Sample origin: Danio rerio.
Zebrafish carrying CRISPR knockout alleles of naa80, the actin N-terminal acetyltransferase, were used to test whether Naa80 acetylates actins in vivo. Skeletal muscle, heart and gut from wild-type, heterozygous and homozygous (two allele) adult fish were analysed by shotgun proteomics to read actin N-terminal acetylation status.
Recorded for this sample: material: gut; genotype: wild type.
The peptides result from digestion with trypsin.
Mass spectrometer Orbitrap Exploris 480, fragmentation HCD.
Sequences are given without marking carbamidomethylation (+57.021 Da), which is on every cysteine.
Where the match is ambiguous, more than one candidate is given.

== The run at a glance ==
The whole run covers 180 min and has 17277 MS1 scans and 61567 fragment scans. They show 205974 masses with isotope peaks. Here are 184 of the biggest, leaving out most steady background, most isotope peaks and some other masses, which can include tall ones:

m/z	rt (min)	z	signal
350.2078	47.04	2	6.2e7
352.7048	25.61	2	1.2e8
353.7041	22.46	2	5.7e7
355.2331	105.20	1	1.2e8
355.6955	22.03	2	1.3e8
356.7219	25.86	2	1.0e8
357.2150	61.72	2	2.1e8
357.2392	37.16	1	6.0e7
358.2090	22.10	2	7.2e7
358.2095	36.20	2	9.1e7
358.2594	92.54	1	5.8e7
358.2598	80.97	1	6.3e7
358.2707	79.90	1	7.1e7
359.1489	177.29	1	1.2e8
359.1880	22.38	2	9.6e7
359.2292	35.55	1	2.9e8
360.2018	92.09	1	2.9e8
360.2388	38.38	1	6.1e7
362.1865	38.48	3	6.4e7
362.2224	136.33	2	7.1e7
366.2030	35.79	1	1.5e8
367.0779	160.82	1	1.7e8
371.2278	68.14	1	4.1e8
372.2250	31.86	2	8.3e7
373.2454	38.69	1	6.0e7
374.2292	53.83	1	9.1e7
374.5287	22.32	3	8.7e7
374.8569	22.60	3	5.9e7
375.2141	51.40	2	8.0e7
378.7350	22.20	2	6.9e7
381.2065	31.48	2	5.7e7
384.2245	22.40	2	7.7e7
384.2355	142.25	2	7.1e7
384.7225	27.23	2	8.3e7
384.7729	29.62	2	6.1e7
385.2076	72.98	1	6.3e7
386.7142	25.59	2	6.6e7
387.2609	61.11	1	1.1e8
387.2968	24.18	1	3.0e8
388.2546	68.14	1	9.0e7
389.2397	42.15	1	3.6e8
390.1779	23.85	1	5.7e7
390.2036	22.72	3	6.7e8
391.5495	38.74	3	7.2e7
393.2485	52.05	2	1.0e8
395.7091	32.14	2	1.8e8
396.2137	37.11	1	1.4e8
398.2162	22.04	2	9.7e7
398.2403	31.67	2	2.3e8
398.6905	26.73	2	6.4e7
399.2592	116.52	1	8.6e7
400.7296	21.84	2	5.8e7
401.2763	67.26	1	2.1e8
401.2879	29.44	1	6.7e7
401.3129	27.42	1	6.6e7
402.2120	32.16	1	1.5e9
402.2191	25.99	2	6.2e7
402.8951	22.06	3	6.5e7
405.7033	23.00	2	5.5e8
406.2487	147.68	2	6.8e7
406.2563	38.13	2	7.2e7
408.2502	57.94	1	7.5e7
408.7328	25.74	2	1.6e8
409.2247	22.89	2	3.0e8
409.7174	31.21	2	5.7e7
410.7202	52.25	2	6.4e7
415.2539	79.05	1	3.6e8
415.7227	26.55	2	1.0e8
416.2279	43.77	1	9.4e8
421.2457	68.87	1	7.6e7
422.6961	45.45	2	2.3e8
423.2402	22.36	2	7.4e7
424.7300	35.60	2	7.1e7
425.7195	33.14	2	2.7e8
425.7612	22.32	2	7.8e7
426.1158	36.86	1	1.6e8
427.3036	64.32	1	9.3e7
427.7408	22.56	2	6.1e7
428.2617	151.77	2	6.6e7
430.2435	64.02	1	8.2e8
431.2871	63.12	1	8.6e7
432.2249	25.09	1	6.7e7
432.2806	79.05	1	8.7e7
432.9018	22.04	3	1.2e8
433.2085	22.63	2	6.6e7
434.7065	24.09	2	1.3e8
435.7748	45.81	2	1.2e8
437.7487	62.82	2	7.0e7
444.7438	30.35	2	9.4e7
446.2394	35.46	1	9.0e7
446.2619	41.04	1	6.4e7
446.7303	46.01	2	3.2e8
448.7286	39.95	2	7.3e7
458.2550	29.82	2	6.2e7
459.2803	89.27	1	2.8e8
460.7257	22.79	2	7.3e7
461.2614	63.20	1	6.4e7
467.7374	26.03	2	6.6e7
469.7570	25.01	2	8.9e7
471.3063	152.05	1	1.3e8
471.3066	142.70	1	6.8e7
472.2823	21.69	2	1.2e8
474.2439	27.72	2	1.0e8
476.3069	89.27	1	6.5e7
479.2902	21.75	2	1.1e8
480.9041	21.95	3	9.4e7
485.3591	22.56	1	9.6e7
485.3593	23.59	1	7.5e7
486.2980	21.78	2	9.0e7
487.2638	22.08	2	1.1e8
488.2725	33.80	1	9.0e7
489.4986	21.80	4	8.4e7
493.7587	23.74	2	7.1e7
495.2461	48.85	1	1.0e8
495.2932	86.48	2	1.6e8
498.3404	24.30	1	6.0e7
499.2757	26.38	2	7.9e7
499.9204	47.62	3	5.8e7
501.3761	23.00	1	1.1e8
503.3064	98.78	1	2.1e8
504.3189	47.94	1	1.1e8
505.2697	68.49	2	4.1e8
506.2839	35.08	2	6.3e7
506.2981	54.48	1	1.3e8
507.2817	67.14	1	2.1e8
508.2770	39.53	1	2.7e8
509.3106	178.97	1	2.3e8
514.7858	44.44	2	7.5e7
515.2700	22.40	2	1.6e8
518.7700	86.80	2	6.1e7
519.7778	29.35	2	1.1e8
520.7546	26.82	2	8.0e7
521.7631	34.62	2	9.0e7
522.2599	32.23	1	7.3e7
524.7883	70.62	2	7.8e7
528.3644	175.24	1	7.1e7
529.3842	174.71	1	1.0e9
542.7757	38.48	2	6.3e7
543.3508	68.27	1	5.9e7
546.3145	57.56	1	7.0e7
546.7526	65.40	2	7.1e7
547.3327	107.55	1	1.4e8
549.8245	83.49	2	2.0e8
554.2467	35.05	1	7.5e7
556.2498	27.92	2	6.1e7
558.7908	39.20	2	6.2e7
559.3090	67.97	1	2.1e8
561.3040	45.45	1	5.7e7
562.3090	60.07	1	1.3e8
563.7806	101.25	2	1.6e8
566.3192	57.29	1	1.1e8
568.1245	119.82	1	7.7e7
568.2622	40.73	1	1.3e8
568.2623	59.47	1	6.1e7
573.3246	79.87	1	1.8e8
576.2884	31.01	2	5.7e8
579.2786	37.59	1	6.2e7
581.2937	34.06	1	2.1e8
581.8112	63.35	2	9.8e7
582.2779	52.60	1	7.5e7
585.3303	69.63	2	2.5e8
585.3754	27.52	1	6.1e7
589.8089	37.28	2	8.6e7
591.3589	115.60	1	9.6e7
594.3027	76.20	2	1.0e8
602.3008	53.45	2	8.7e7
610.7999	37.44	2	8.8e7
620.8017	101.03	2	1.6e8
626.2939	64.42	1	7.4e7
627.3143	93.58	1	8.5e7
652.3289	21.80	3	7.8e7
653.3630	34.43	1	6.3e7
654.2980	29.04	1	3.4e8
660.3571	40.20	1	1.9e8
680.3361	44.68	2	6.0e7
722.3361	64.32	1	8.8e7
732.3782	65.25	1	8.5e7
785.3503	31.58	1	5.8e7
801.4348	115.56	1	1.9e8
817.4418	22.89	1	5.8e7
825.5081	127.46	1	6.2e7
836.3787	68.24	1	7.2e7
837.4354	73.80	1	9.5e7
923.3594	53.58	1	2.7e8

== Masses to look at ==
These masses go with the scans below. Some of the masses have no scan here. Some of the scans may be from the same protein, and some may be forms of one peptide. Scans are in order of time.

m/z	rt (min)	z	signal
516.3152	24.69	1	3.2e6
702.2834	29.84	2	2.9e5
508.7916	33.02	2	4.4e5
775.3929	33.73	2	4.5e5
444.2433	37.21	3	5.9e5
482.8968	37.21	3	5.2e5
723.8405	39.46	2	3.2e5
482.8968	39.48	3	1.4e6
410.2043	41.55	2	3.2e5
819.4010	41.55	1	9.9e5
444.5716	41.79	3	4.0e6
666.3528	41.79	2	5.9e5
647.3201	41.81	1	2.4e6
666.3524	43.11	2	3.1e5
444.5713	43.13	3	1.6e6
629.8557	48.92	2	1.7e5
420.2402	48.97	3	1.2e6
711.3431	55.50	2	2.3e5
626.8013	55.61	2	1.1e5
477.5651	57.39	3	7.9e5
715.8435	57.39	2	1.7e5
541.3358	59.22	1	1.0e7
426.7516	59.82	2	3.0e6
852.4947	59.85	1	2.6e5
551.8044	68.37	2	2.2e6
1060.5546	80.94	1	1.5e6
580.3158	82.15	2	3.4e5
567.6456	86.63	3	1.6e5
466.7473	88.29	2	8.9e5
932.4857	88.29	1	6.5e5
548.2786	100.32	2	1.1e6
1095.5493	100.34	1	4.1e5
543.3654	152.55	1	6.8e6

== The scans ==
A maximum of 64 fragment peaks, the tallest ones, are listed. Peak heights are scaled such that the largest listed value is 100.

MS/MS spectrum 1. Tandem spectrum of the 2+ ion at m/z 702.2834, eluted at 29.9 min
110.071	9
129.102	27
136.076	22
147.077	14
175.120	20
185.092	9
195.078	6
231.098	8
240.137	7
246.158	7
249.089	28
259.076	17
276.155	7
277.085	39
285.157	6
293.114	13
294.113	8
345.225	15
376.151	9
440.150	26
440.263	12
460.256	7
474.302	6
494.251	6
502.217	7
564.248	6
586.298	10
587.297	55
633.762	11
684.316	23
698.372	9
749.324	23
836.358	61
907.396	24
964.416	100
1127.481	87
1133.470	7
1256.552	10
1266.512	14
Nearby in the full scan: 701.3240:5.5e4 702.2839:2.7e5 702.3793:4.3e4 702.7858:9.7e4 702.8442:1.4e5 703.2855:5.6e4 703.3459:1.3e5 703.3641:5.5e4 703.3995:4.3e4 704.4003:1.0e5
Proposed peptide: M(+15.99)EYGASCEDVAR
Assignment confidence: confident, 99%
Protein: Dihydrolipoyl dehydrogenase (dldh, Q803L1)
Fragment ions: imm(Y) = 136.076 | y1+ = 175.120 | y2+ = 246.158 | a2+ = 249.089 | b2-H2O+ = 259.076 | b2+ = 277.085 | internal EY = 293.114 | y3+ = 345.225 | b3-CH4SO+ = 376.151 | b3+ = 440.150 | y4+ = 460.256 | y10++ = 564.248 | y6+ = 749.324 | y7+ = 836.358 | y8+ = 907.396 | y9+ = 964.416 | y10+ = 1127.481

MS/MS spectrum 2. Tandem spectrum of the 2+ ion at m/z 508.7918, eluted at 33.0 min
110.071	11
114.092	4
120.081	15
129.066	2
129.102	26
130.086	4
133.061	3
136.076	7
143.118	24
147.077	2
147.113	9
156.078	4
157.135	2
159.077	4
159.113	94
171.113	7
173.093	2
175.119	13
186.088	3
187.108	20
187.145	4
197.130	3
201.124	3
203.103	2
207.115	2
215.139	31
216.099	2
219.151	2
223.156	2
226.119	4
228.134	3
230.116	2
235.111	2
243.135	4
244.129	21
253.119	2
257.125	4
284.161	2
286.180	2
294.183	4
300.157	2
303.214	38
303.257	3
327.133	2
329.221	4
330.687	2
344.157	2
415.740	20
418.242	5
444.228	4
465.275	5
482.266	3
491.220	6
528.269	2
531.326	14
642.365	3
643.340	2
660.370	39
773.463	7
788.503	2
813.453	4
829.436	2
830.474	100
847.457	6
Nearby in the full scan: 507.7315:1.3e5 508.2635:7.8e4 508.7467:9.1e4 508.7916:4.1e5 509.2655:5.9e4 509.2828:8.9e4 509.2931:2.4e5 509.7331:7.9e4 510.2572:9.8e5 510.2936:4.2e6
Proposed peptide: SVGIELDKR
Assignment confidence: confident, 99%
Protein: Dihydrolipoyl dehydrogenase (dldh, Q803L1)
Fragment ions: internal GI-CO = 143.118 | a2+ = 159.113 | internal GI = 171.113 | y1+ = 175.119 | b2+ = 187.108 | internal IE-CO = 215.139 | b3-H2O+ = 226.119 | internal IE = 243.135 | b3+ = 244.129 | internal GIE = 300.157 | y2+ = 303.214 | y5++ = 330.687 | y7++ = 415.740 | y3+ = 418.242 | y8++ = 465.275 | y4+ = 531.326 | y5-NH3+ = 643.340 | y5+ = 660.370 | y7-NH3+ = 813.453 | y7+ = 830.474

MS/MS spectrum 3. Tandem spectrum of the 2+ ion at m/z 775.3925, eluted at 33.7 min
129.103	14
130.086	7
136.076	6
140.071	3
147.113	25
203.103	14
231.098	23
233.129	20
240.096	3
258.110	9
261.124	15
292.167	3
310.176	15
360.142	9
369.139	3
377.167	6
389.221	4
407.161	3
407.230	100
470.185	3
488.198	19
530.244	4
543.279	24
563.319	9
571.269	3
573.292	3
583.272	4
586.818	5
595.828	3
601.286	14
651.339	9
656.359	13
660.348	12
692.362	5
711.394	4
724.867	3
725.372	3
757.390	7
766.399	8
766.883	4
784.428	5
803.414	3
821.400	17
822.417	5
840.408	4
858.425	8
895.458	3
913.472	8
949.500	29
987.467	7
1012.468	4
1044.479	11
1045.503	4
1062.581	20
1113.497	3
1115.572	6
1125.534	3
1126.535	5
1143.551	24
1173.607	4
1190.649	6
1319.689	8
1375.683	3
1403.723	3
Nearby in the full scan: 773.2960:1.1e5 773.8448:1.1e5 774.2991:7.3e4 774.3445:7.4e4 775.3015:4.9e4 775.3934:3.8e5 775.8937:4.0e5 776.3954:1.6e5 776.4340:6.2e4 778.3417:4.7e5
Proposed peptide: TEEQLKEEGVPYK
Assignment confidence: confident, 99%
Protein: Dihydrolipoyl dehydrogenase (dldh, Q803L1)
Fragment ions: y1-H2O+ = 129.103 | y1-NH3+ = 130.086 | imm(Y) = 136.076 | y1+ = 147.113 | a2+ = 203.103 | b2+ = 231.098 | internal PY-CO = 233.129 | internal EQ = 258.110 | internal PY = 261.124 | y2-H2O+ = 292.167 | y2+ = 310.176 | b3+ = 360.142 | y3-H2O+ = 389.221 | y3+ = 407.230 | b4-H2O+ = 470.185 | b4+ = 488.198 | y5+ = 563.319 | a5+ = 573.292 | b5-H2O+ = 583.272 | y10-H2O++ = 586.818 | y10++ = 595.828 | b5+ = 601.286 | y11-H2O++ = 651.339 | y11++ = 660.348 | y6+ = 692.362 | y12++ = 724.867 | y12++ M+1 = 725.372 | precursor-H2O++ = 766.399 | precursor-NH3++ = 766.883 | y7+ = 821.400 | b7-H2O+ = 840.408 | b7+ = 858.425 | y8+ = 949.500 | b8+ = 987.467 | b9+ = 1044.479 | y9+ = 1062.581 | b10-H2O+ = 1125.534 | b10-NH3+ = 1126.535 | b10+ = 1143.551 | y10-NH3+ = 1173.607 | y10+ = 1190.649 | y11+ = 1319.689

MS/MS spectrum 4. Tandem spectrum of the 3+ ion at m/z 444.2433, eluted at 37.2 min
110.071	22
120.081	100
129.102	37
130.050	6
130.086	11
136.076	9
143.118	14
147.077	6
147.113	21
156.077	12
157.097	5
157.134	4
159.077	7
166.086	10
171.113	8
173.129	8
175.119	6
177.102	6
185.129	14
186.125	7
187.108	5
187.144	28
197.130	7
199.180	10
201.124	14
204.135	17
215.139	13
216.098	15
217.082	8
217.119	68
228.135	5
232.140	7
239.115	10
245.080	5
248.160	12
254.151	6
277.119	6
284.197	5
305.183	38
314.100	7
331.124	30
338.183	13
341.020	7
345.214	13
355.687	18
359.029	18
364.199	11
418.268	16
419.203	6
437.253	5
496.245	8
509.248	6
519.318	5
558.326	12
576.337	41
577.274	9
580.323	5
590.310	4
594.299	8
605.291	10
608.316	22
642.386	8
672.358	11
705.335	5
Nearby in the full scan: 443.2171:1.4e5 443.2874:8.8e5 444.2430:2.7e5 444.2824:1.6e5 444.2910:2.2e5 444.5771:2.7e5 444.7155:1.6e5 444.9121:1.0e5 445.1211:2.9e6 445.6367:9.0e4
Proposed peptide: VTHVNGFGTITGK
Assignment confidence: confident, 99%
Protein: Dihydrolipoyl dehydrogenase (dldh, Q803L1)
Fragment ions: imm(H) = 110.071 | imm(F) = 120.081 | y1-H2O+ = 129.102 | y1-NH3+ = 130.086 | y1+ = 147.113 | a2+ = 173.129 | y2-H2O+ = 186.125 | y2-NH3+ = 187.108 | b2+ = 201.124 | y2+ = 204.135 | y3+ = 305.183 | b3+ = 338.183 | y4+ = 418.268 | b4+ = 437.253 | y5+ = 519.318 | y6-H2O+ = 558.326 | y6+ = 576.337 | a6+ = 580.323 | b6-H2O+ = 590.310 | b6+ = 608.316

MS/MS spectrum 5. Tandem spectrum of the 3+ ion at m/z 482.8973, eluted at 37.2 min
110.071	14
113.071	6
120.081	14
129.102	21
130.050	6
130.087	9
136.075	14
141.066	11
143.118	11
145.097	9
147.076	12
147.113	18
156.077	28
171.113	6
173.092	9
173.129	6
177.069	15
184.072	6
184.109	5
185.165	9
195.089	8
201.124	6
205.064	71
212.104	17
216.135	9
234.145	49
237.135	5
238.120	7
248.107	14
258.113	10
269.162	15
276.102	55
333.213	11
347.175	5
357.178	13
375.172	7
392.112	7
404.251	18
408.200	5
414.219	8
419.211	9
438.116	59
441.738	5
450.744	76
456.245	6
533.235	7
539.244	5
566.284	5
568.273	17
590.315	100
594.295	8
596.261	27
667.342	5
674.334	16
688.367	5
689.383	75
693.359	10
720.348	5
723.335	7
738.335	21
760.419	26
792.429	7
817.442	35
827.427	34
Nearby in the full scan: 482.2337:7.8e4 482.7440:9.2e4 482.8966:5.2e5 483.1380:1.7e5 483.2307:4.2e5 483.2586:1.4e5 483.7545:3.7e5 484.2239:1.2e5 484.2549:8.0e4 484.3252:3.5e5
Proposed peptide: GHVGGMGIDM(+15.99)EISK
Assignment confidence: fairly confident, 90%
Protein: Dihydrolipoyl dehydrogenase (dldh, Q803L1)
Fragment ions: imm(H) = 110.071 | y1-H2O+ = 129.102 | y1-NH3+ = 130.087 | y1+ = 147.113 | b2+ = 195.089 | y2-H2O+ = 216.135 | y2+ = 234.145 | b5+ = 408.200 | b6+ = 539.244 | b7+ = 596.261 | y6-CH4SO+ = 674.334 | y6+ = 738.335

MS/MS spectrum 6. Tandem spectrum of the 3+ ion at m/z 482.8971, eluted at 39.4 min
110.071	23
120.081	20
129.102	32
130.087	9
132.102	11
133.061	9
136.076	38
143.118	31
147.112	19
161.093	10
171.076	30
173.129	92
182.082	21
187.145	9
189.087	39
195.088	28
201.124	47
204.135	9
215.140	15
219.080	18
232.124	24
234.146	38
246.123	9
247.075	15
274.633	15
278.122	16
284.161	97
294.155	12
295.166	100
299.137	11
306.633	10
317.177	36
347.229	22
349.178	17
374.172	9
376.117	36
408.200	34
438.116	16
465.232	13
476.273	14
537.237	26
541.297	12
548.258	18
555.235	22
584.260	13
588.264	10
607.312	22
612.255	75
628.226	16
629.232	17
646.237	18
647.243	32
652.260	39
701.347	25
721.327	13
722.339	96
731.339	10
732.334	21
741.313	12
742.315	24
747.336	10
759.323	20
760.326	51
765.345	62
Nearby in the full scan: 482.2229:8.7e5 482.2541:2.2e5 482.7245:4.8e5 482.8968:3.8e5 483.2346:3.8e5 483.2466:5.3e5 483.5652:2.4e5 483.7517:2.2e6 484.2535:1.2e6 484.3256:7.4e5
Same precursor as scan 5, but 2 min later. A modification may sit on another residue here, which would move the fragments between the two sites. Recurring here: scan 5's b2+, b5+, y1+ and y2+.
Proposed peptide: GHVGGM(+15.99)GIDMEISK
Assignment confidence: confident, 99%
Protein: Dihydrolipoyl dehydrogenase (dldh, Q803L1)
Fragment ions: imm(H) = 110.071 | y1-H2O+ = 129.102 | y1-NH3+ = 130.087 | y1+ = 147.112 | b2+ = 195.088 | y2+ = 234.146 | b6++ = 278.122 | b3+ = 294.155 | b7++ = 306.633 | y3+ = 347.229 | internal MEI = 374.172 | internal DME = 376.117 | b5+ = 408.200 | y4+ = 476.273 | b7-CH4SO+ = 548.258 | b6+ = 555.235 | a7+ = 584.260 | y5+ = 607.312 | b7+ = 612.255 | y6+ = 722.339

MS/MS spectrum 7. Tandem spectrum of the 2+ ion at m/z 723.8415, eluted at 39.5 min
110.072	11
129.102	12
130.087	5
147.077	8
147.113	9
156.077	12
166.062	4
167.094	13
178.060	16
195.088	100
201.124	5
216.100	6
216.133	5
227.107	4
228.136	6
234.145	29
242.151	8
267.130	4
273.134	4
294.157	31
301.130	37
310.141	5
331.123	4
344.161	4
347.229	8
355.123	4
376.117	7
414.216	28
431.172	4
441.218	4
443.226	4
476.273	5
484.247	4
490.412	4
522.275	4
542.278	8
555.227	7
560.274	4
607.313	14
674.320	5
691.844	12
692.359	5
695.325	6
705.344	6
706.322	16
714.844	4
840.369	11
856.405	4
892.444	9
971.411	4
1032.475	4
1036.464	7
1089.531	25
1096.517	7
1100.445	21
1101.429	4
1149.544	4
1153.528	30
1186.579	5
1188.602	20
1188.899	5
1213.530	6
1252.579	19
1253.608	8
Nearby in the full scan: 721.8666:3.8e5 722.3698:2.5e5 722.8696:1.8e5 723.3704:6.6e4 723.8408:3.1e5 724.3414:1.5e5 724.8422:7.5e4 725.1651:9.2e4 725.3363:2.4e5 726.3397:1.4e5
Same neutral mass as scan 6, at another charge and at about the same time. Recurring here: scan 6's b2+, b3+, b6+, y1+, y2+, y3+, y4+ and y5+.
Proposed peptide: GHVGGM(+15.99)GIDMEISK
Assignment confidence: confident, 99%
Protein: Dihydrolipoyl dehydrogenase (dldh, Q803L1)
Fragment ions: imm(H) = 110.072 | y1-H2O+ = 129.102 | y1-NH3+ = 130.087 | y1+ = 147.113 | a2+ = 167.094 | b2+ = 195.088 | internal IS = 201.124 | y2-H2O+ = 216.133 | y2+ = 234.145 | b3+ = 294.157 | y3+ = 347.229 | internal DME = 376.117 | y4+ = 476.273 | b6+ = 555.227 | y5+ = 607.313 | precursor-CH4SO++ = 691.844 | y13++ = 695.325 | precursor-H2O++ = 714.844 | b9+ = 840.369 | y8+ = 892.444 | b10+ = 971.411 | y11-CH4SO+ = 1089.531 | y10+ = 1096.517 | b11+ = 1100.445 | b12-CH4SO+ = 1149.544 | y11+ = 1153.528 | y12-CH4SO+ = 1188.602 | b12+ = 1213.530 | y12+ = 1252.579

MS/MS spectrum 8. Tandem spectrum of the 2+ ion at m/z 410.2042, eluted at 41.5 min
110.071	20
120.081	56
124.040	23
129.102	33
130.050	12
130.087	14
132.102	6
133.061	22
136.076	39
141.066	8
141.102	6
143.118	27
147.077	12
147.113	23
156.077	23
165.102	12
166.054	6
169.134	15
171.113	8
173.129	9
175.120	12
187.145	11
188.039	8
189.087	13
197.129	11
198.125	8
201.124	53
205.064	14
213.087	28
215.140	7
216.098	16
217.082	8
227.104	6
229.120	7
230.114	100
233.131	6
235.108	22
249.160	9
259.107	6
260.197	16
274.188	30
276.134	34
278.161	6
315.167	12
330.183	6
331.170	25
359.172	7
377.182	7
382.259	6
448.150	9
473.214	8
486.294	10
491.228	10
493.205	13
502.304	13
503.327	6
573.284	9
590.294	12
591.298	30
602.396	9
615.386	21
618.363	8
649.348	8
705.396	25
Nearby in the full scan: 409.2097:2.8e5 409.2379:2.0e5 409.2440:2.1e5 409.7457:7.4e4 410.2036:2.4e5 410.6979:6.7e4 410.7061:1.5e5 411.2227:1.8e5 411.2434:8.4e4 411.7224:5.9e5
Proposed peptide: FQTNVPN
Assignment confidence: fairly confident, 95%
Protein: Dihydrolipoyl dehydrogenase (dldh, Q803L1)
Fragment ions: imm(F) = 120.081 | y1+ = 133.061 | y2-NH3+ = 213.087 | y2+ = 230.114 | b2-NH3+ = 259.107 | b2+ = 276.134 | internal TNV = 315.167 | b3-H2O+ = 359.172 | b3+ = 377.182 | b4-H2O+ = 473.214 | b4+ = 491.228 | b5+ = 590.294

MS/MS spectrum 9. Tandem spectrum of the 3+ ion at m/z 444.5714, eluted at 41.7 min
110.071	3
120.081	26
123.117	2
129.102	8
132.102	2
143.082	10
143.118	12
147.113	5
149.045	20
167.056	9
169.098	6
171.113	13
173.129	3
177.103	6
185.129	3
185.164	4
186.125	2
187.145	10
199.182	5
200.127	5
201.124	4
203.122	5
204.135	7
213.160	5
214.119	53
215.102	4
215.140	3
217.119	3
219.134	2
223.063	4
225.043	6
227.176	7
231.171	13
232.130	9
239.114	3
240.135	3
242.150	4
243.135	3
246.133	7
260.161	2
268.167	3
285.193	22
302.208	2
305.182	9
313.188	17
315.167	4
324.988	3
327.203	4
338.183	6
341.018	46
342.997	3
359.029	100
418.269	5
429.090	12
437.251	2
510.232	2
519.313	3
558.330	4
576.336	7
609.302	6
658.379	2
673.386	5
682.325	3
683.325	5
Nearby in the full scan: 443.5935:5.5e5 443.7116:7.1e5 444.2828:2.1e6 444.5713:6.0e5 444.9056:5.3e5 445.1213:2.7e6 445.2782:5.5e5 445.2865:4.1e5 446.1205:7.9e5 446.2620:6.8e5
Compared with scan 4, this peptide measures about 0.98 Da heavier. The peaks in common include that scan's b3+, b4+, y1+, y2+, y3+, y4+, y5+ and y6+. Shifted by that mass: that scan's b6+ to 609.302.
Proposed peptide: VTHVN(+0.98)GFGTITGK
Assignment confidence: fairly confident, 95%
Protein: Dihydrolipoyl dehydrogenase (dldh, Q803L1)
Fragment ions: imm(H) = 110.071 | imm(F) = 120.081 | y1-H2O+ = 129.102 | y1+ = 147.113 | a2+ = 173.129 | y2-H2O+ = 186.125 | b2+ = 201.124 | y2+ = 204.135 | y5++ = 260.161 | y3+ = 305.182 | b3+ = 338.183 | y4+ = 418.269 | b4+ = 437.251 | y5+ = 519.313 | y6-H2O+ = 558.330 | y6+ = 576.336 | b6+ = 609.302

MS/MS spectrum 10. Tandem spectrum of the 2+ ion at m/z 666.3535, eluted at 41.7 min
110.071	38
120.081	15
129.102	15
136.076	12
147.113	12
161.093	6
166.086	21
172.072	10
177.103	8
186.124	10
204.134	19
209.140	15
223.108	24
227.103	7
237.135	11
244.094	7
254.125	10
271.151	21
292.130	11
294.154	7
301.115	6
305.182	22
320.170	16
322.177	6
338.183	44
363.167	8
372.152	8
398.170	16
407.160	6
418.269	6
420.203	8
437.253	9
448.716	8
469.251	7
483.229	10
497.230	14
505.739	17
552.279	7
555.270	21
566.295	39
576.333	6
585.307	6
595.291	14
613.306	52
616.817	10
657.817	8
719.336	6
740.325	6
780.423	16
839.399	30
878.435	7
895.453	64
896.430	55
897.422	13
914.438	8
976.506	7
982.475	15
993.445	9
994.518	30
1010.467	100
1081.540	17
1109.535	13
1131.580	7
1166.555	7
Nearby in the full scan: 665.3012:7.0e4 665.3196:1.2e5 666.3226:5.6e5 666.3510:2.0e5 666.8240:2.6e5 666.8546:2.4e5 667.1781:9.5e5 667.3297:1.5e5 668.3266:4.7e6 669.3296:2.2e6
Same neutral mass as scan 9, in a different charge state and at about the same time. Shared peaks include that scan's b3+, b4+, y1+, y2+, y3+, y4+ and y6+.
Proposed peptide: VTHVN(+0.98)GFGTITGK
Assignment confidence: confident, 99%
Protein: Dihydrolipoyl dehydrogenase (dldh, Q803L1)
Fragment ions: imm(H) = 110.071 | imm(F) = 120.081 | y1-H2O+ = 129.102 | y1+ = 147.113 | y2-H2O+ = 186.124 | y2+ = 204.134 | internal HV-CO = 209.140 | internal HV = 237.135 | y3+ = 305.182 | b3-H2O+ = 320.170 | b3+ = 338.183 | internal GFGT = 363.167 | y4+ = 418.269 | b4+ = 437.253 | b9-H2O++ = 448.716 | b5+ = 552.279 | y11++ = 566.295 | y6+ = 576.333 | y12++ = 616.817 | y8+ = 780.423 | y9-NH3+ = 878.435 | y9+ = 895.453 | b9-H2O+ = 896.430 | b9+ = 914.438 | y10-H2O+ = 976.506 | y10+ = 994.518 | y11+ = 1131.580

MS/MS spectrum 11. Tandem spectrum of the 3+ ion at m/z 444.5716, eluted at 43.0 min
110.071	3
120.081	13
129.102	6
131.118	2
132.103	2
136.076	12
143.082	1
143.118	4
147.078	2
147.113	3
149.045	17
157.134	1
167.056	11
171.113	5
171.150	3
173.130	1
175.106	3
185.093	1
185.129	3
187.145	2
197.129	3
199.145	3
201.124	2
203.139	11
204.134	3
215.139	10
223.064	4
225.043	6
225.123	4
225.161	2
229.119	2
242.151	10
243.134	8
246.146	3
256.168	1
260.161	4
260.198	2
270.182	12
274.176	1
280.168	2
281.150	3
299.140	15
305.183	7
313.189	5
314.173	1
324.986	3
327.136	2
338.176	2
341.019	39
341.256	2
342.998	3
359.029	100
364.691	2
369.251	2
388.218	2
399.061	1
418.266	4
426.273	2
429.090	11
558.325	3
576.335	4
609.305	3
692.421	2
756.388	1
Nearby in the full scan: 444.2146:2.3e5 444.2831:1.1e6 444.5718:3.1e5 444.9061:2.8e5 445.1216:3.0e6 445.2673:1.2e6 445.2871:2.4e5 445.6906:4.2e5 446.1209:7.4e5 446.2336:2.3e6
Same neutral mass as scan 10, in a different charge state. The peaks in common include that scan's b3+, y1+, y2+, y3+, y4+ and y6+.
Proposed peptide: VTHVN(+0.98)GFGTITGK
Assignment confidence: fairly confident, 85%
Protein: Dihydrolipoyl dehydrogenase (dldh, Q803L1)
Fragment ions: imm(H) = 110.071 | imm(F) = 120.081 | y1-H2O+ = 129.102 | y1+ = 147.113 | a2+ = 173.130 | b2+ = 201.124 | y2+ = 204.134 | y5++ = 260.161 | y3+ = 305.183 | b3+ = 338.176 | y4+ = 418.266 | y6-H2O+ = 558.325 | y6+ = 576.335 | b6+ = 609.305

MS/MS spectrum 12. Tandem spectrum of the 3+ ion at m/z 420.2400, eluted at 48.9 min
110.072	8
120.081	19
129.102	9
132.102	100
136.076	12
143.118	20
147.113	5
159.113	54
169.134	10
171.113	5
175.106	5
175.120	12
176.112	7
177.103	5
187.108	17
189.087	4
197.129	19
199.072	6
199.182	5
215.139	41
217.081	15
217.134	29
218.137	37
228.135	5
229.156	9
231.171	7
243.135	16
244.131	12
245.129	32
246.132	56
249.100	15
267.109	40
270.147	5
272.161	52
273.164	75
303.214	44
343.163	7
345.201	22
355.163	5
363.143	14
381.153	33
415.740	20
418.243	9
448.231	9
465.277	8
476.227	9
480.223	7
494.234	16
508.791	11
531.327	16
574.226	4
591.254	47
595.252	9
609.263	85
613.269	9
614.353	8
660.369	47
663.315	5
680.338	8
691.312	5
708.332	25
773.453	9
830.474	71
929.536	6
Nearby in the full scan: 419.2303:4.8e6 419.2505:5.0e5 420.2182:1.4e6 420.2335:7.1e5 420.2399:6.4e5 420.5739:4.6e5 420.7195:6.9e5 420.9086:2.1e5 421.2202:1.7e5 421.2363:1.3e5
Relative to scan 2, this peptide measures about 242.13 Da heavier. Recurring here: scan 2's y1+, y2+, y3+, y4+, y5+, y7+, y7++ and y8++.
Proposed peptide: LESVGIELDKR
Assignment confidence: confident, 99%
Protein: Dihydrolipoyl dehydrogenase (dldh, Q803L1)
Fragment ions: y1+ = 175.120 | a2+ = 215.139 | b2+ = 243.135 | internal SVG = 244.131 | y2+ = 303.214 | y7++ = 415.740 | y3+ = 418.243 | y8++ = 465.277 | y9++ = 508.791 | y4+ = 531.327 | y5+ = 660.369 | y6+ = 773.453 | y7+ = 830.474 | y8+ = 929.536

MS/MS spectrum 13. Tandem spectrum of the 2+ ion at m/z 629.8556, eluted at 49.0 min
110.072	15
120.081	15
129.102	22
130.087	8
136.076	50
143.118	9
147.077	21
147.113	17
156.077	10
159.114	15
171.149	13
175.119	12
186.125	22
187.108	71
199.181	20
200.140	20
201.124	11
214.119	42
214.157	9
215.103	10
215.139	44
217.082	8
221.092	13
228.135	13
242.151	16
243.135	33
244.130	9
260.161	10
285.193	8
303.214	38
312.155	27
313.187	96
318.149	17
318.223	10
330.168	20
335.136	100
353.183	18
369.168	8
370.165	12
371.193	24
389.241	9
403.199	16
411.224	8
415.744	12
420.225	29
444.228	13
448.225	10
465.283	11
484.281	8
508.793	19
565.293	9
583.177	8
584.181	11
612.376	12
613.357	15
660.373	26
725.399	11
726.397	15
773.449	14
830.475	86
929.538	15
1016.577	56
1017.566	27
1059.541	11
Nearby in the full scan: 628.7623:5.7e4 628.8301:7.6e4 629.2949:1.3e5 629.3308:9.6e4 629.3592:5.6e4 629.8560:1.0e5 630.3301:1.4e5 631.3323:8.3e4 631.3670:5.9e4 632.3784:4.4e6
The same neutral mass as scan 12, in a different charge state and at about the same time. Recurring here: scan 12's y2+, y5+, y6+, y7+, y7++, y8+, y8++ and y9++.
Proposed peptide: LESVGIELDKR
Assignment confidence: confident, 99%
Protein: Dihydrolipoyl dehydrogenase (dldh, Q803L1)
Fragment ions: y1+ = 175.119 | a2+ = 215.139 | b2+ = 243.135 | internal SVG = 244.130 | y2+ = 303.214 | b3-H2O+ = 312.155 | b3+ = 330.168 | b4-H2O+ = 411.224 | y7++ = 415.744 | y8++ = 465.283 | y9++ = 508.793 | y5+ = 660.373 | y6+ = 773.449 | y7+ = 830.475 | y8+ = 929.538 | y9+ = 1016.577

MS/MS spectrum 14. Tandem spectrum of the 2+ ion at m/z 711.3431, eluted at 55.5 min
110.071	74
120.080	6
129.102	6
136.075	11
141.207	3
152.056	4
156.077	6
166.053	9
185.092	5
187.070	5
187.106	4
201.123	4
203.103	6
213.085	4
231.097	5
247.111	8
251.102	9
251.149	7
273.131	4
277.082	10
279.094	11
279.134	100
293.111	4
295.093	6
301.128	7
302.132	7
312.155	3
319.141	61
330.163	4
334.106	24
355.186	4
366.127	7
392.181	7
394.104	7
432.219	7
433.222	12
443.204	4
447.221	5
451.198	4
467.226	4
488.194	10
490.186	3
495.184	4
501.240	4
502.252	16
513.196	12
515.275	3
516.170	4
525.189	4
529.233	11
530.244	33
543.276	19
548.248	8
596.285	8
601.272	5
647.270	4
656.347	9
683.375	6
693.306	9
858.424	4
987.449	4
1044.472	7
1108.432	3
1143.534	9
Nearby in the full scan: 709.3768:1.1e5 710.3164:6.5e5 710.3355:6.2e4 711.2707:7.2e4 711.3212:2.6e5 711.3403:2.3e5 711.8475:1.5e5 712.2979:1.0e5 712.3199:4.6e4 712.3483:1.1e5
Compared with scan 3, the neutral mass is about 128.10 Da lighter. Shared peaks include scan 3's b2+, b4+, b5+, b7+, b8+, b9+ and b10+. Shifted by that mass, divided by the ion's charge: scan 3's y3+ to 279.134 (y2+ here), y7+ to 693.306 (y6+ here), y11++ to 596.285 (y10++ here).
Proposed peptide: TEEQLKEEGVPY
Assignment confidence: confident, 99%
Protein: Dihydrolipoyl dehydrogenase (dldh, Q803L1)
Fragment ions: imm(Y) = 136.075 | a2+ = 203.103 | b2-H2O+ = 213.085 | b2+ = 231.097 | y2+ = 279.134 | b4+ = 488.194 | y10++ = 596.285 | b5+ = 601.272 | y6+ = 693.306 | b7+ = 858.424 | b8+ = 987.449 | b9+ = 1044.472 | b10+ = 1143.534

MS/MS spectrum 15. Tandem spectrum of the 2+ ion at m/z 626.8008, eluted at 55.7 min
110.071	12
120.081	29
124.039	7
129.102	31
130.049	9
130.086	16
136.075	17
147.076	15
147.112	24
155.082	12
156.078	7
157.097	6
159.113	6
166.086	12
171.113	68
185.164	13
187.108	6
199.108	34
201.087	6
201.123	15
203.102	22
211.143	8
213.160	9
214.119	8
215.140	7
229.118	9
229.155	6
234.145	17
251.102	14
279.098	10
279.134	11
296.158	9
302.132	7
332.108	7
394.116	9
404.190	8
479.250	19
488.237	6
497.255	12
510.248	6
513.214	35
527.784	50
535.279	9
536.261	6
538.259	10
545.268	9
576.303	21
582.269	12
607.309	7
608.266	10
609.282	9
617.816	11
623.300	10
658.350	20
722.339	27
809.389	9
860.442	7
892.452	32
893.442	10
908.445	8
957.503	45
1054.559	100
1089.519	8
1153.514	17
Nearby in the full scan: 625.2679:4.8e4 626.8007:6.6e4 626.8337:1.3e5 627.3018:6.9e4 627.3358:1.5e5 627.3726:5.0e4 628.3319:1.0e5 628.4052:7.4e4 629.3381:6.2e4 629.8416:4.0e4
Against scan 7, this peptide measures about 194.08 Da lighter. The peaks in common include scan 7's y1+, y2+, y5+, y8+ and y11+.
Proposed peptide: VGGM(+15.99)GIDMEISK
Assignment confidence: confident, 98%
Protein: Dihydrolipoyl dehydrogenase (dldh, Q803L1)
Fragment ions: a2+ = 129.102 | y1-NH3+ = 130.086 | y1+ = 147.112 | b2+ = 157.097 | b3+ = 214.119 | y2+ = 234.145 | y5+ = 607.309 | y6+ = 722.339 | y8+ = 892.452 | y11-CH4SO+ = 1089.519 | y11+ = 1153.514

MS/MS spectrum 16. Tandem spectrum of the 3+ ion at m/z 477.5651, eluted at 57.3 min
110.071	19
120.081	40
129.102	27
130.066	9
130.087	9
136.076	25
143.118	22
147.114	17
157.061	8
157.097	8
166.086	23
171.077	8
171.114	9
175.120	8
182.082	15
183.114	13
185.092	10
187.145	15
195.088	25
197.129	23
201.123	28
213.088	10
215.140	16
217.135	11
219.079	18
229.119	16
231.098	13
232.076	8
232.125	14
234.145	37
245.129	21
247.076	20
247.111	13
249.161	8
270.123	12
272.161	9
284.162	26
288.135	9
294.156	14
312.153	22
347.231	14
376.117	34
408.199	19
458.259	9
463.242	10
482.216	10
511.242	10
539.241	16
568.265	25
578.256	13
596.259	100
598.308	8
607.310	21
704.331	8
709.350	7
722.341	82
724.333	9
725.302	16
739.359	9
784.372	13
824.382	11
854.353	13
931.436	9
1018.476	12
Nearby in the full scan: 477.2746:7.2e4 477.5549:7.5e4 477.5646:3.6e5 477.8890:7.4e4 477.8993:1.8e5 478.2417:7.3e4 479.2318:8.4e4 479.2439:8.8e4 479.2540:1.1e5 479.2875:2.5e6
Against scan 7, this peptide measures about 15.99 Da lighter. Shared peaks include that scan's b2+, b3+, y1+, y2+, y3+ and y5+. Moved by the same mass: that scan's b6+ to 539.241, b9+ to 824.382.
Proposed peptide: GHVGGMGIDMEISK
Assignment confidence: confident, 99%
Protein: Dihydrolipoyl dehydrogenase (dldh, Q803L1)
Fragment ions: imm(H) = 110.071 | y1-H2O+ = 129.102 | y1-NH3+ = 130.087 | y1+ = 147.114 | b2+ = 195.088 | y2+ = 234.145 | b6++ = 270.123 | b3+ = 294.156 | y3+ = 347.231 | internal DME = 376.117 | b5+ = 408.199 | y4-H2O+ = 458.259 | a6+ = 511.242 | b6+ = 539.241 | a7+ = 568.265 | b7-H2O+ = 578.256 | b7+ = 596.259 | y5+ = 607.310 | y6-H2O+ = 704.331 | b8+ = 709.350 | y6+ = 722.341 | b9+ = 824.382

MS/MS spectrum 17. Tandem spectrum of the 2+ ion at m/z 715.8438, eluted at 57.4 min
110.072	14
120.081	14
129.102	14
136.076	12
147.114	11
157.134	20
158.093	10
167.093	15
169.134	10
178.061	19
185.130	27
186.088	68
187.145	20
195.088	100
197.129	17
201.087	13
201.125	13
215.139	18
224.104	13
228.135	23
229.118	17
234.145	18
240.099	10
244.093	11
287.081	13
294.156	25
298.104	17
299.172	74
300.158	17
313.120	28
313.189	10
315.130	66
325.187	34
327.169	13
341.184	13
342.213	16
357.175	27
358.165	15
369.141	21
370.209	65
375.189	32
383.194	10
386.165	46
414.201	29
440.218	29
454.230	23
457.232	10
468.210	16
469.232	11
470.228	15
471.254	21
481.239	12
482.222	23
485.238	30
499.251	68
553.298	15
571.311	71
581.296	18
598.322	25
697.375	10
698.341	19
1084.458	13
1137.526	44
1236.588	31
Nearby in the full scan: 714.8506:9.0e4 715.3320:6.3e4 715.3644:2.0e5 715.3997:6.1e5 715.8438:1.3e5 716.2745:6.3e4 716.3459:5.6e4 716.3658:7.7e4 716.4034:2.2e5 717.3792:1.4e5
Same neutral mass as scan 16, in a different charge state and at about the same time. Shared peaks include scan 16's b2+, b3+, y1+ and y2+.
Proposed peptide: GHVGGMGIDMEISK
Assignment confidence: leaning, 70%
Protein: Dihydrolipoyl dehydrogenase (dldh, Q803L1), if the peptide is right
Fragment ions: imm(H) = 110.072 | y1-H2O+ = 129.102 | y1+ = 147.114 | a2+ = 167.093 | b2+ = 195.088 | y2+ = 234.145 | b3+ = 294.156 | b11+ = 1084.458 | y11+ = 1137.526 | y12+ = 1236.588

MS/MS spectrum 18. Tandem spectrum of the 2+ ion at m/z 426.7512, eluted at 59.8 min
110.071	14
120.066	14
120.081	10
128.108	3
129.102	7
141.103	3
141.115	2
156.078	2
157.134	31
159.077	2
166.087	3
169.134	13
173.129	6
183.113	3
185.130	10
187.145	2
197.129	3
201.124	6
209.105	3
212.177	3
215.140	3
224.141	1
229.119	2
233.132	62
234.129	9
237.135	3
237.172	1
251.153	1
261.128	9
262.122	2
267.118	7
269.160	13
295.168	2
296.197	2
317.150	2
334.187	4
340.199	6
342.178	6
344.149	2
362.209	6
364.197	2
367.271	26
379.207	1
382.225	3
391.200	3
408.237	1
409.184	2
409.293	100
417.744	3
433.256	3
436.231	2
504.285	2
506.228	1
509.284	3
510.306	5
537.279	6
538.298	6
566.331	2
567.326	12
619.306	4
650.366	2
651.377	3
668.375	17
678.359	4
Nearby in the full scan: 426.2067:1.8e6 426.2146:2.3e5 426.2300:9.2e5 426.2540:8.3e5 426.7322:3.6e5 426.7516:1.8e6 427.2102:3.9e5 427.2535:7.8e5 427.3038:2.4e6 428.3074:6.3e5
Proposed peptide: ALTGGIAHL
Assignment confidence: confident, 99%
Protein: Dihydrolipoyl dehydrogenase (dldh, Q803L1)
Fragment ions: imm(H) = 110.071 | a2+ = 157.134 | b2+ = 185.130 | y2-H2O+ = 251.153 | y2+ = 269.160 | y3+ = 340.199 | internal GIAH = 379.207 | y8-H2O++ = 382.225 | precursor-H2O++ = 417.744 | y5+ = 510.306 | b7-H2O+ = 566.331 | y6+ = 567.326 | y7-H2O+ = 650.366 | y7+ = 668.375

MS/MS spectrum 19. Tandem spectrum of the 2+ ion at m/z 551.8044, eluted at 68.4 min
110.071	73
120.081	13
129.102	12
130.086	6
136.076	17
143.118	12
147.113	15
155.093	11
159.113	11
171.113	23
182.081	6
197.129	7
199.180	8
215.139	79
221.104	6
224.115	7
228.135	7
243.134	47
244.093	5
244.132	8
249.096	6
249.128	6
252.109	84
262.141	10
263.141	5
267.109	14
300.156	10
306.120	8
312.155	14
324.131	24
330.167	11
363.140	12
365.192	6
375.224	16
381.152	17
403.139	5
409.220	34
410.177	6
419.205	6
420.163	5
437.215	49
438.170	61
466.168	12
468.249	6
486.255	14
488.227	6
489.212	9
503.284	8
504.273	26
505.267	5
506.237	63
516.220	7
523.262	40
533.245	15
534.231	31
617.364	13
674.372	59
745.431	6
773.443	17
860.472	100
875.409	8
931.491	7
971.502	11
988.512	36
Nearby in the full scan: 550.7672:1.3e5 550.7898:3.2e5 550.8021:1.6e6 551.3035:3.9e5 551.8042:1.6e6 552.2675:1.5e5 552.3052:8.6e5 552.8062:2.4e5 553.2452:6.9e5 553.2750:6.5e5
Relative to scan 13, the neutral mass is about 156.10 Da lighter. Shared peaks include that scan's b2+ and b3+. Moved by the same mass: scan 13's y2+ to 147.113 (y1+ here), y5+ to 504.273 (y4+ here), y7+ to 674.372 (y6+ here), y8+ to 773.443 (y7+ here), y9+ to 860.472 (y8+ here).
Proposed peptide: LESVGIELDK
Assignment confidence: confident, 99%
Protein: Dihydrolipoyl dehydrogenase (dldh, Q803L1)
Fragment ions: y1-H2O+ = 129.102 | y1-NH3+ = 130.086 | y1+ = 147.113 | a2+ = 215.139 | b2+ = 243.134 | y2-H2O+ = 244.132 | y2+ = 262.141 | internal GIE = 300.156 | b3-H2O+ = 312.155 | b3+ = 330.167 | y3+ = 375.224 | b5-H2O+ = 468.249 | b5+ = 486.255 | y4+ = 504.273 | y6+ = 674.372 | y7+ = 773.443 | y8+ = 860.472 | y9-H2O+ = 971.502

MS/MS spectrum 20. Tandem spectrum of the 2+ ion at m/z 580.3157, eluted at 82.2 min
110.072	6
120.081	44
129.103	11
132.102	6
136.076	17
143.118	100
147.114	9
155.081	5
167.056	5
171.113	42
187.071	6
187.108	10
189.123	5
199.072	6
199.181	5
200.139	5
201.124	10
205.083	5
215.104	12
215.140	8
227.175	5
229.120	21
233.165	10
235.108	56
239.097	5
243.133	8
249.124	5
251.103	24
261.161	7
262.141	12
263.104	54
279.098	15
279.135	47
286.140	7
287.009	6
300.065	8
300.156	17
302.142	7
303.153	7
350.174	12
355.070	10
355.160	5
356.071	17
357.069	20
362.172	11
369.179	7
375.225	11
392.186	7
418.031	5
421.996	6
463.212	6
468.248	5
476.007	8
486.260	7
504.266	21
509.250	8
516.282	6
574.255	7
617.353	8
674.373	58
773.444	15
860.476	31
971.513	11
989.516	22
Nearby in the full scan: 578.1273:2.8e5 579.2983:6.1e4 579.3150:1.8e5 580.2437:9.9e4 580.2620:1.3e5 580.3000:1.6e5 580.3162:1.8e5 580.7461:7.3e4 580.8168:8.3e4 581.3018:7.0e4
Relative to scan 19, this peptide measures about 57.02 Da heavier. The peaks in common include scan 19's y1+, y2+, y3+, y4+, y6+, y7+ and y8+. Moved by the same mass: that scan's b2+ to 300.156 (b3+ here).
Proposed peptide: GLESVGIELDK
Assignment confidence: confident, 99%
Protein: Dihydrolipoyl dehydrogenase (dldh, Q803L1)
Fragment ions: y1-H2O+ = 129.103 | a2+ = 143.118 | y1+ = 147.114 | b2+ = 171.113 | y2+ = 262.141 | b3+ = 300.156 | b4-H2O+ = 369.179 | y3+ = 375.225 | b5-H2O+ = 468.248 | b5+ = 486.260 | y4+ = 504.266 | y5+ = 617.353 | y6+ = 674.373 | y7+ = 773.444 | y8+ = 860.476 | y9-H2O+ = 971.513 | y9+ = 989.516

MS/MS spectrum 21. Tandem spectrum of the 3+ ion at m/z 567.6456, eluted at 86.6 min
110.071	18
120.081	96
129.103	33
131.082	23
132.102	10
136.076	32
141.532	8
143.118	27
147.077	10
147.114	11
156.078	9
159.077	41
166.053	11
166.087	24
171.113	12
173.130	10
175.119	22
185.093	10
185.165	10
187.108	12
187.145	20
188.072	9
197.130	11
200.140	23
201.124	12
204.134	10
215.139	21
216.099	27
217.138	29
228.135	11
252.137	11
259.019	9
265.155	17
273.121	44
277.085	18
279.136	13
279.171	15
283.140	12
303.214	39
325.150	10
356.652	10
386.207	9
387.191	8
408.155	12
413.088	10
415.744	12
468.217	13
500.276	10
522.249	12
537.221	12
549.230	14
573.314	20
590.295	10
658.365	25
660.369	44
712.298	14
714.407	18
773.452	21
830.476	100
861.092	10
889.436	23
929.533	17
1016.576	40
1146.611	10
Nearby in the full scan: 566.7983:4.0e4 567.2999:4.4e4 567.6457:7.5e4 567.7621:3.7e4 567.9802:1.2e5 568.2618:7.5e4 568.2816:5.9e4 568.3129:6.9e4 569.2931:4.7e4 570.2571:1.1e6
Against scan 12, this peptide measures about 442.22 Da heavier. The peaks in common include that scan's y1+, y2+, y5+, y6+, y7+, y7++ and y8+.
Proposed peptide: TGNLGLESVGIELDKR
Assignment confidence: confident, 99%
Protein: Dihydrolipoyl dehydrogenase (dldh, Q803L1)
Fragment ions: a2+ = 131.082 | b2+ = 159.077 | y1+ = 175.119 | b3+ = 273.121 | y2+ = 303.214 | b4+ = 386.207 | internal GLES = 387.191 | y7++ = 415.744 | y9-NH3++ = 500.276 | y10++ = 573.314 | y12++ = 658.365 | y5+ = 660.369 | y6+ = 773.452 | y7+ = 830.476 | y8+ = 929.533 | y9+ = 1016.576

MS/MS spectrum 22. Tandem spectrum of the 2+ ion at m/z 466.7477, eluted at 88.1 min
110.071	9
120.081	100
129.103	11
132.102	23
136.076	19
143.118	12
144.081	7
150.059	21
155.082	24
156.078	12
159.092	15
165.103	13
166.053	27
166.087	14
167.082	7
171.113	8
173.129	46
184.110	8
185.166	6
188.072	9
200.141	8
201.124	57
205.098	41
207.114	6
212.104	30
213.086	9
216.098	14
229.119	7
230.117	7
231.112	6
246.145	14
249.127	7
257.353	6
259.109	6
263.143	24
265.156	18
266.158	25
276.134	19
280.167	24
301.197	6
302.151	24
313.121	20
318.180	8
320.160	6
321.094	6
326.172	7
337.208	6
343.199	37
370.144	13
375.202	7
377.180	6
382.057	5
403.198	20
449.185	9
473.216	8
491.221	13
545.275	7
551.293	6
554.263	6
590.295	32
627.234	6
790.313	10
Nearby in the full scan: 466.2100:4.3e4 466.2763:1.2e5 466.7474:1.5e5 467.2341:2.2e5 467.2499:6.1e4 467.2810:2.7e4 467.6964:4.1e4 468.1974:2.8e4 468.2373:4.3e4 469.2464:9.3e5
Relative to scan 8, the neutral mass is about 113.09 Da heavier. The peaks in common include scan 8's b2+, b3+, b4+ and b5+. Shifted by that mass: that scan's y1+ to 246.145 (y2+ here), y2+ to 343.199 (y3+ here).
Proposed peptide: FQTNVPNI
Assignment confidence: confident, 99%
Protein: Dihydrolipoyl dehydrogenase (dldh, Q803L1)
Fragment ions: imm(F) = 120.081 | y1+ = 132.102 | y2-NH3+ = 229.119 | y2+ = 246.145 | b2-NH3+ = 259.109 | b2+ = 276.134 | y3-NH3+ = 326.172 | y3+ = 343.199 | b3+ = 377.180 | b4-H2O+ = 473.216 | b4+ = 491.221 | b5+ = 590.295

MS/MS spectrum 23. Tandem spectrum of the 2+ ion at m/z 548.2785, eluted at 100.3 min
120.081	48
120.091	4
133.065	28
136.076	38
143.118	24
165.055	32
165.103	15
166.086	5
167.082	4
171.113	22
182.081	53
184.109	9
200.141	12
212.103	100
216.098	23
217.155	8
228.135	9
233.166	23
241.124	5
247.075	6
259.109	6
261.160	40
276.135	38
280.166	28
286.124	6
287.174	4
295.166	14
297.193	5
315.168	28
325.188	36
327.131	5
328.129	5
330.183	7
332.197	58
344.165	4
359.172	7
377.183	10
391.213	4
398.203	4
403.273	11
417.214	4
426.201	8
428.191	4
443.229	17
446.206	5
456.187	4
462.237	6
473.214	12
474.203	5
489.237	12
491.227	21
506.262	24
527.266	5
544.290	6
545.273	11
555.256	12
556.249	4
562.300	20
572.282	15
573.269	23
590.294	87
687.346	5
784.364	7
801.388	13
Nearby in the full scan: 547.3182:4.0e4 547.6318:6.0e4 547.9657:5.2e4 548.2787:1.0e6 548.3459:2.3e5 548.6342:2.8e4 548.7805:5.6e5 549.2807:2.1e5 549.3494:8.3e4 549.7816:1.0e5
Against scan 22, this peptide measures about 163.06 Da heavier. Recurring here: scan 22's b2+, b3+, b4+ and b5+. Moved by the same mass: that scan's y1+ to 295.166 (y2+ here), y3+ to 506.262 (y4+ here).
Proposed peptide: FQTNVPNIY
Assignment confidence: confident, 99%
Protein: Dihydrolipoyl dehydrogenase (dldh, Q803L1)
Fragment ions: imm(F) = 120.081 | imm(Y) = 136.076 | y1+ = 182.081 | b2-NH3+ = 259.109 | b2+ = 276.135 | y2+ = 295.166 | internal TNV = 315.168 | internal PNI = 325.188 | b3-H2O+ = 359.172 | b3+ = 377.183 | internal QTNV = 443.229 | b4-H2O+ = 473.214 | b4-NH3+ = 474.203 | y4-NH3+ = 489.237 | b4+ = 491.227 | y4+ = 506.262 | a5+ = 562.300 | b5-H2O+ = 572.282 | b5-NH3+ = 573.269 | b5+ = 590.294 | b6+ = 687.346 | b7-NH3+ = 784.364 | b7+ = 801.388

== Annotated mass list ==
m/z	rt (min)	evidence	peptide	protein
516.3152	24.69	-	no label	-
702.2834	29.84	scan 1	M(+15.99)EYGASCEDVAR	dldh
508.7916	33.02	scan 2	SVGIELDKR	dldh
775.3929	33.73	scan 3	TEEQLKEEGVPYK	dldh
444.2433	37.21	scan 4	VTHVNGFGTITGK	dldh
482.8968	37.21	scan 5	GHVGGMGIDM(+15.99)EISK	dldh
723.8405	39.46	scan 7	GHVGGM(+15.99)GIDMEISK	dldh
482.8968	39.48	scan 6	GHVGGM(+15.99)GIDMEISK	dldh
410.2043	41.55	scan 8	FQTNVPN	dldh
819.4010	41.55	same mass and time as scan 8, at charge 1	FQTNVPN	dldh
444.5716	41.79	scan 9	VTHVN(+0.98)GFGTITGK	dldh
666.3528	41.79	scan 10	VTHVN(+0.98)GFGTITGK	dldh
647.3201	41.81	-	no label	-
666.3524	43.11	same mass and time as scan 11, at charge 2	VTHVN(+0.98)GFGTITGK	dldh
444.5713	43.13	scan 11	VTHVN(+0.98)GFGTITGK	dldh
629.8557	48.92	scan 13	LESVGIELDKR	dldh
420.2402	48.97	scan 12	LESVGIELDKR	dldh
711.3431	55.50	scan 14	TEEQLKEEGVPY	dldh
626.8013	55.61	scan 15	VGGM(+15.99)GIDMEISK	dldh
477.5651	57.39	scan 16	GHVGGMGIDMEISK	dldh
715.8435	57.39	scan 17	GHVGGMGIDMEISK (uncertain)	dldh, if the peptide is right
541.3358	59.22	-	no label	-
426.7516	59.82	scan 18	ALTGGIAHL	dldh
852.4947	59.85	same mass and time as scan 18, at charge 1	ALTGGIAHL	dldh
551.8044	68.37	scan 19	LESVGIELDK	dldh
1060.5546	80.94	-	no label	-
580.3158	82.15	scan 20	GLESVGIELDK	dldh
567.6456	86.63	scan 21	TGNLGLESVGIELDKR	dldh
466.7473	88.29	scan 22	FQTNVPNI	dldh
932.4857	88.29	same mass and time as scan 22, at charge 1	FQTNVPNI	dldh
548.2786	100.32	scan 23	FQTNVPNIY	dldh
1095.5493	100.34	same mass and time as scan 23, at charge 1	FQTNVPNIY	dldh
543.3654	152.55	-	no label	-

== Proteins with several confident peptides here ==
- Scans 1, 2, 3, 4, 5, 6, 7, 8, 9, 10, 11, 12, 13, 14, 15, 16, 18, 19, 20, 21, 22 and 23: 15 peptides of Dihydrolipoyl dehydrogenase (dldh, Q803L1). These scans cover residues 132-140, 146-158, 244-257, 317-332, 341-349, 403-415 and 469-480 of its 507 residues. Scan 17 may belong here too.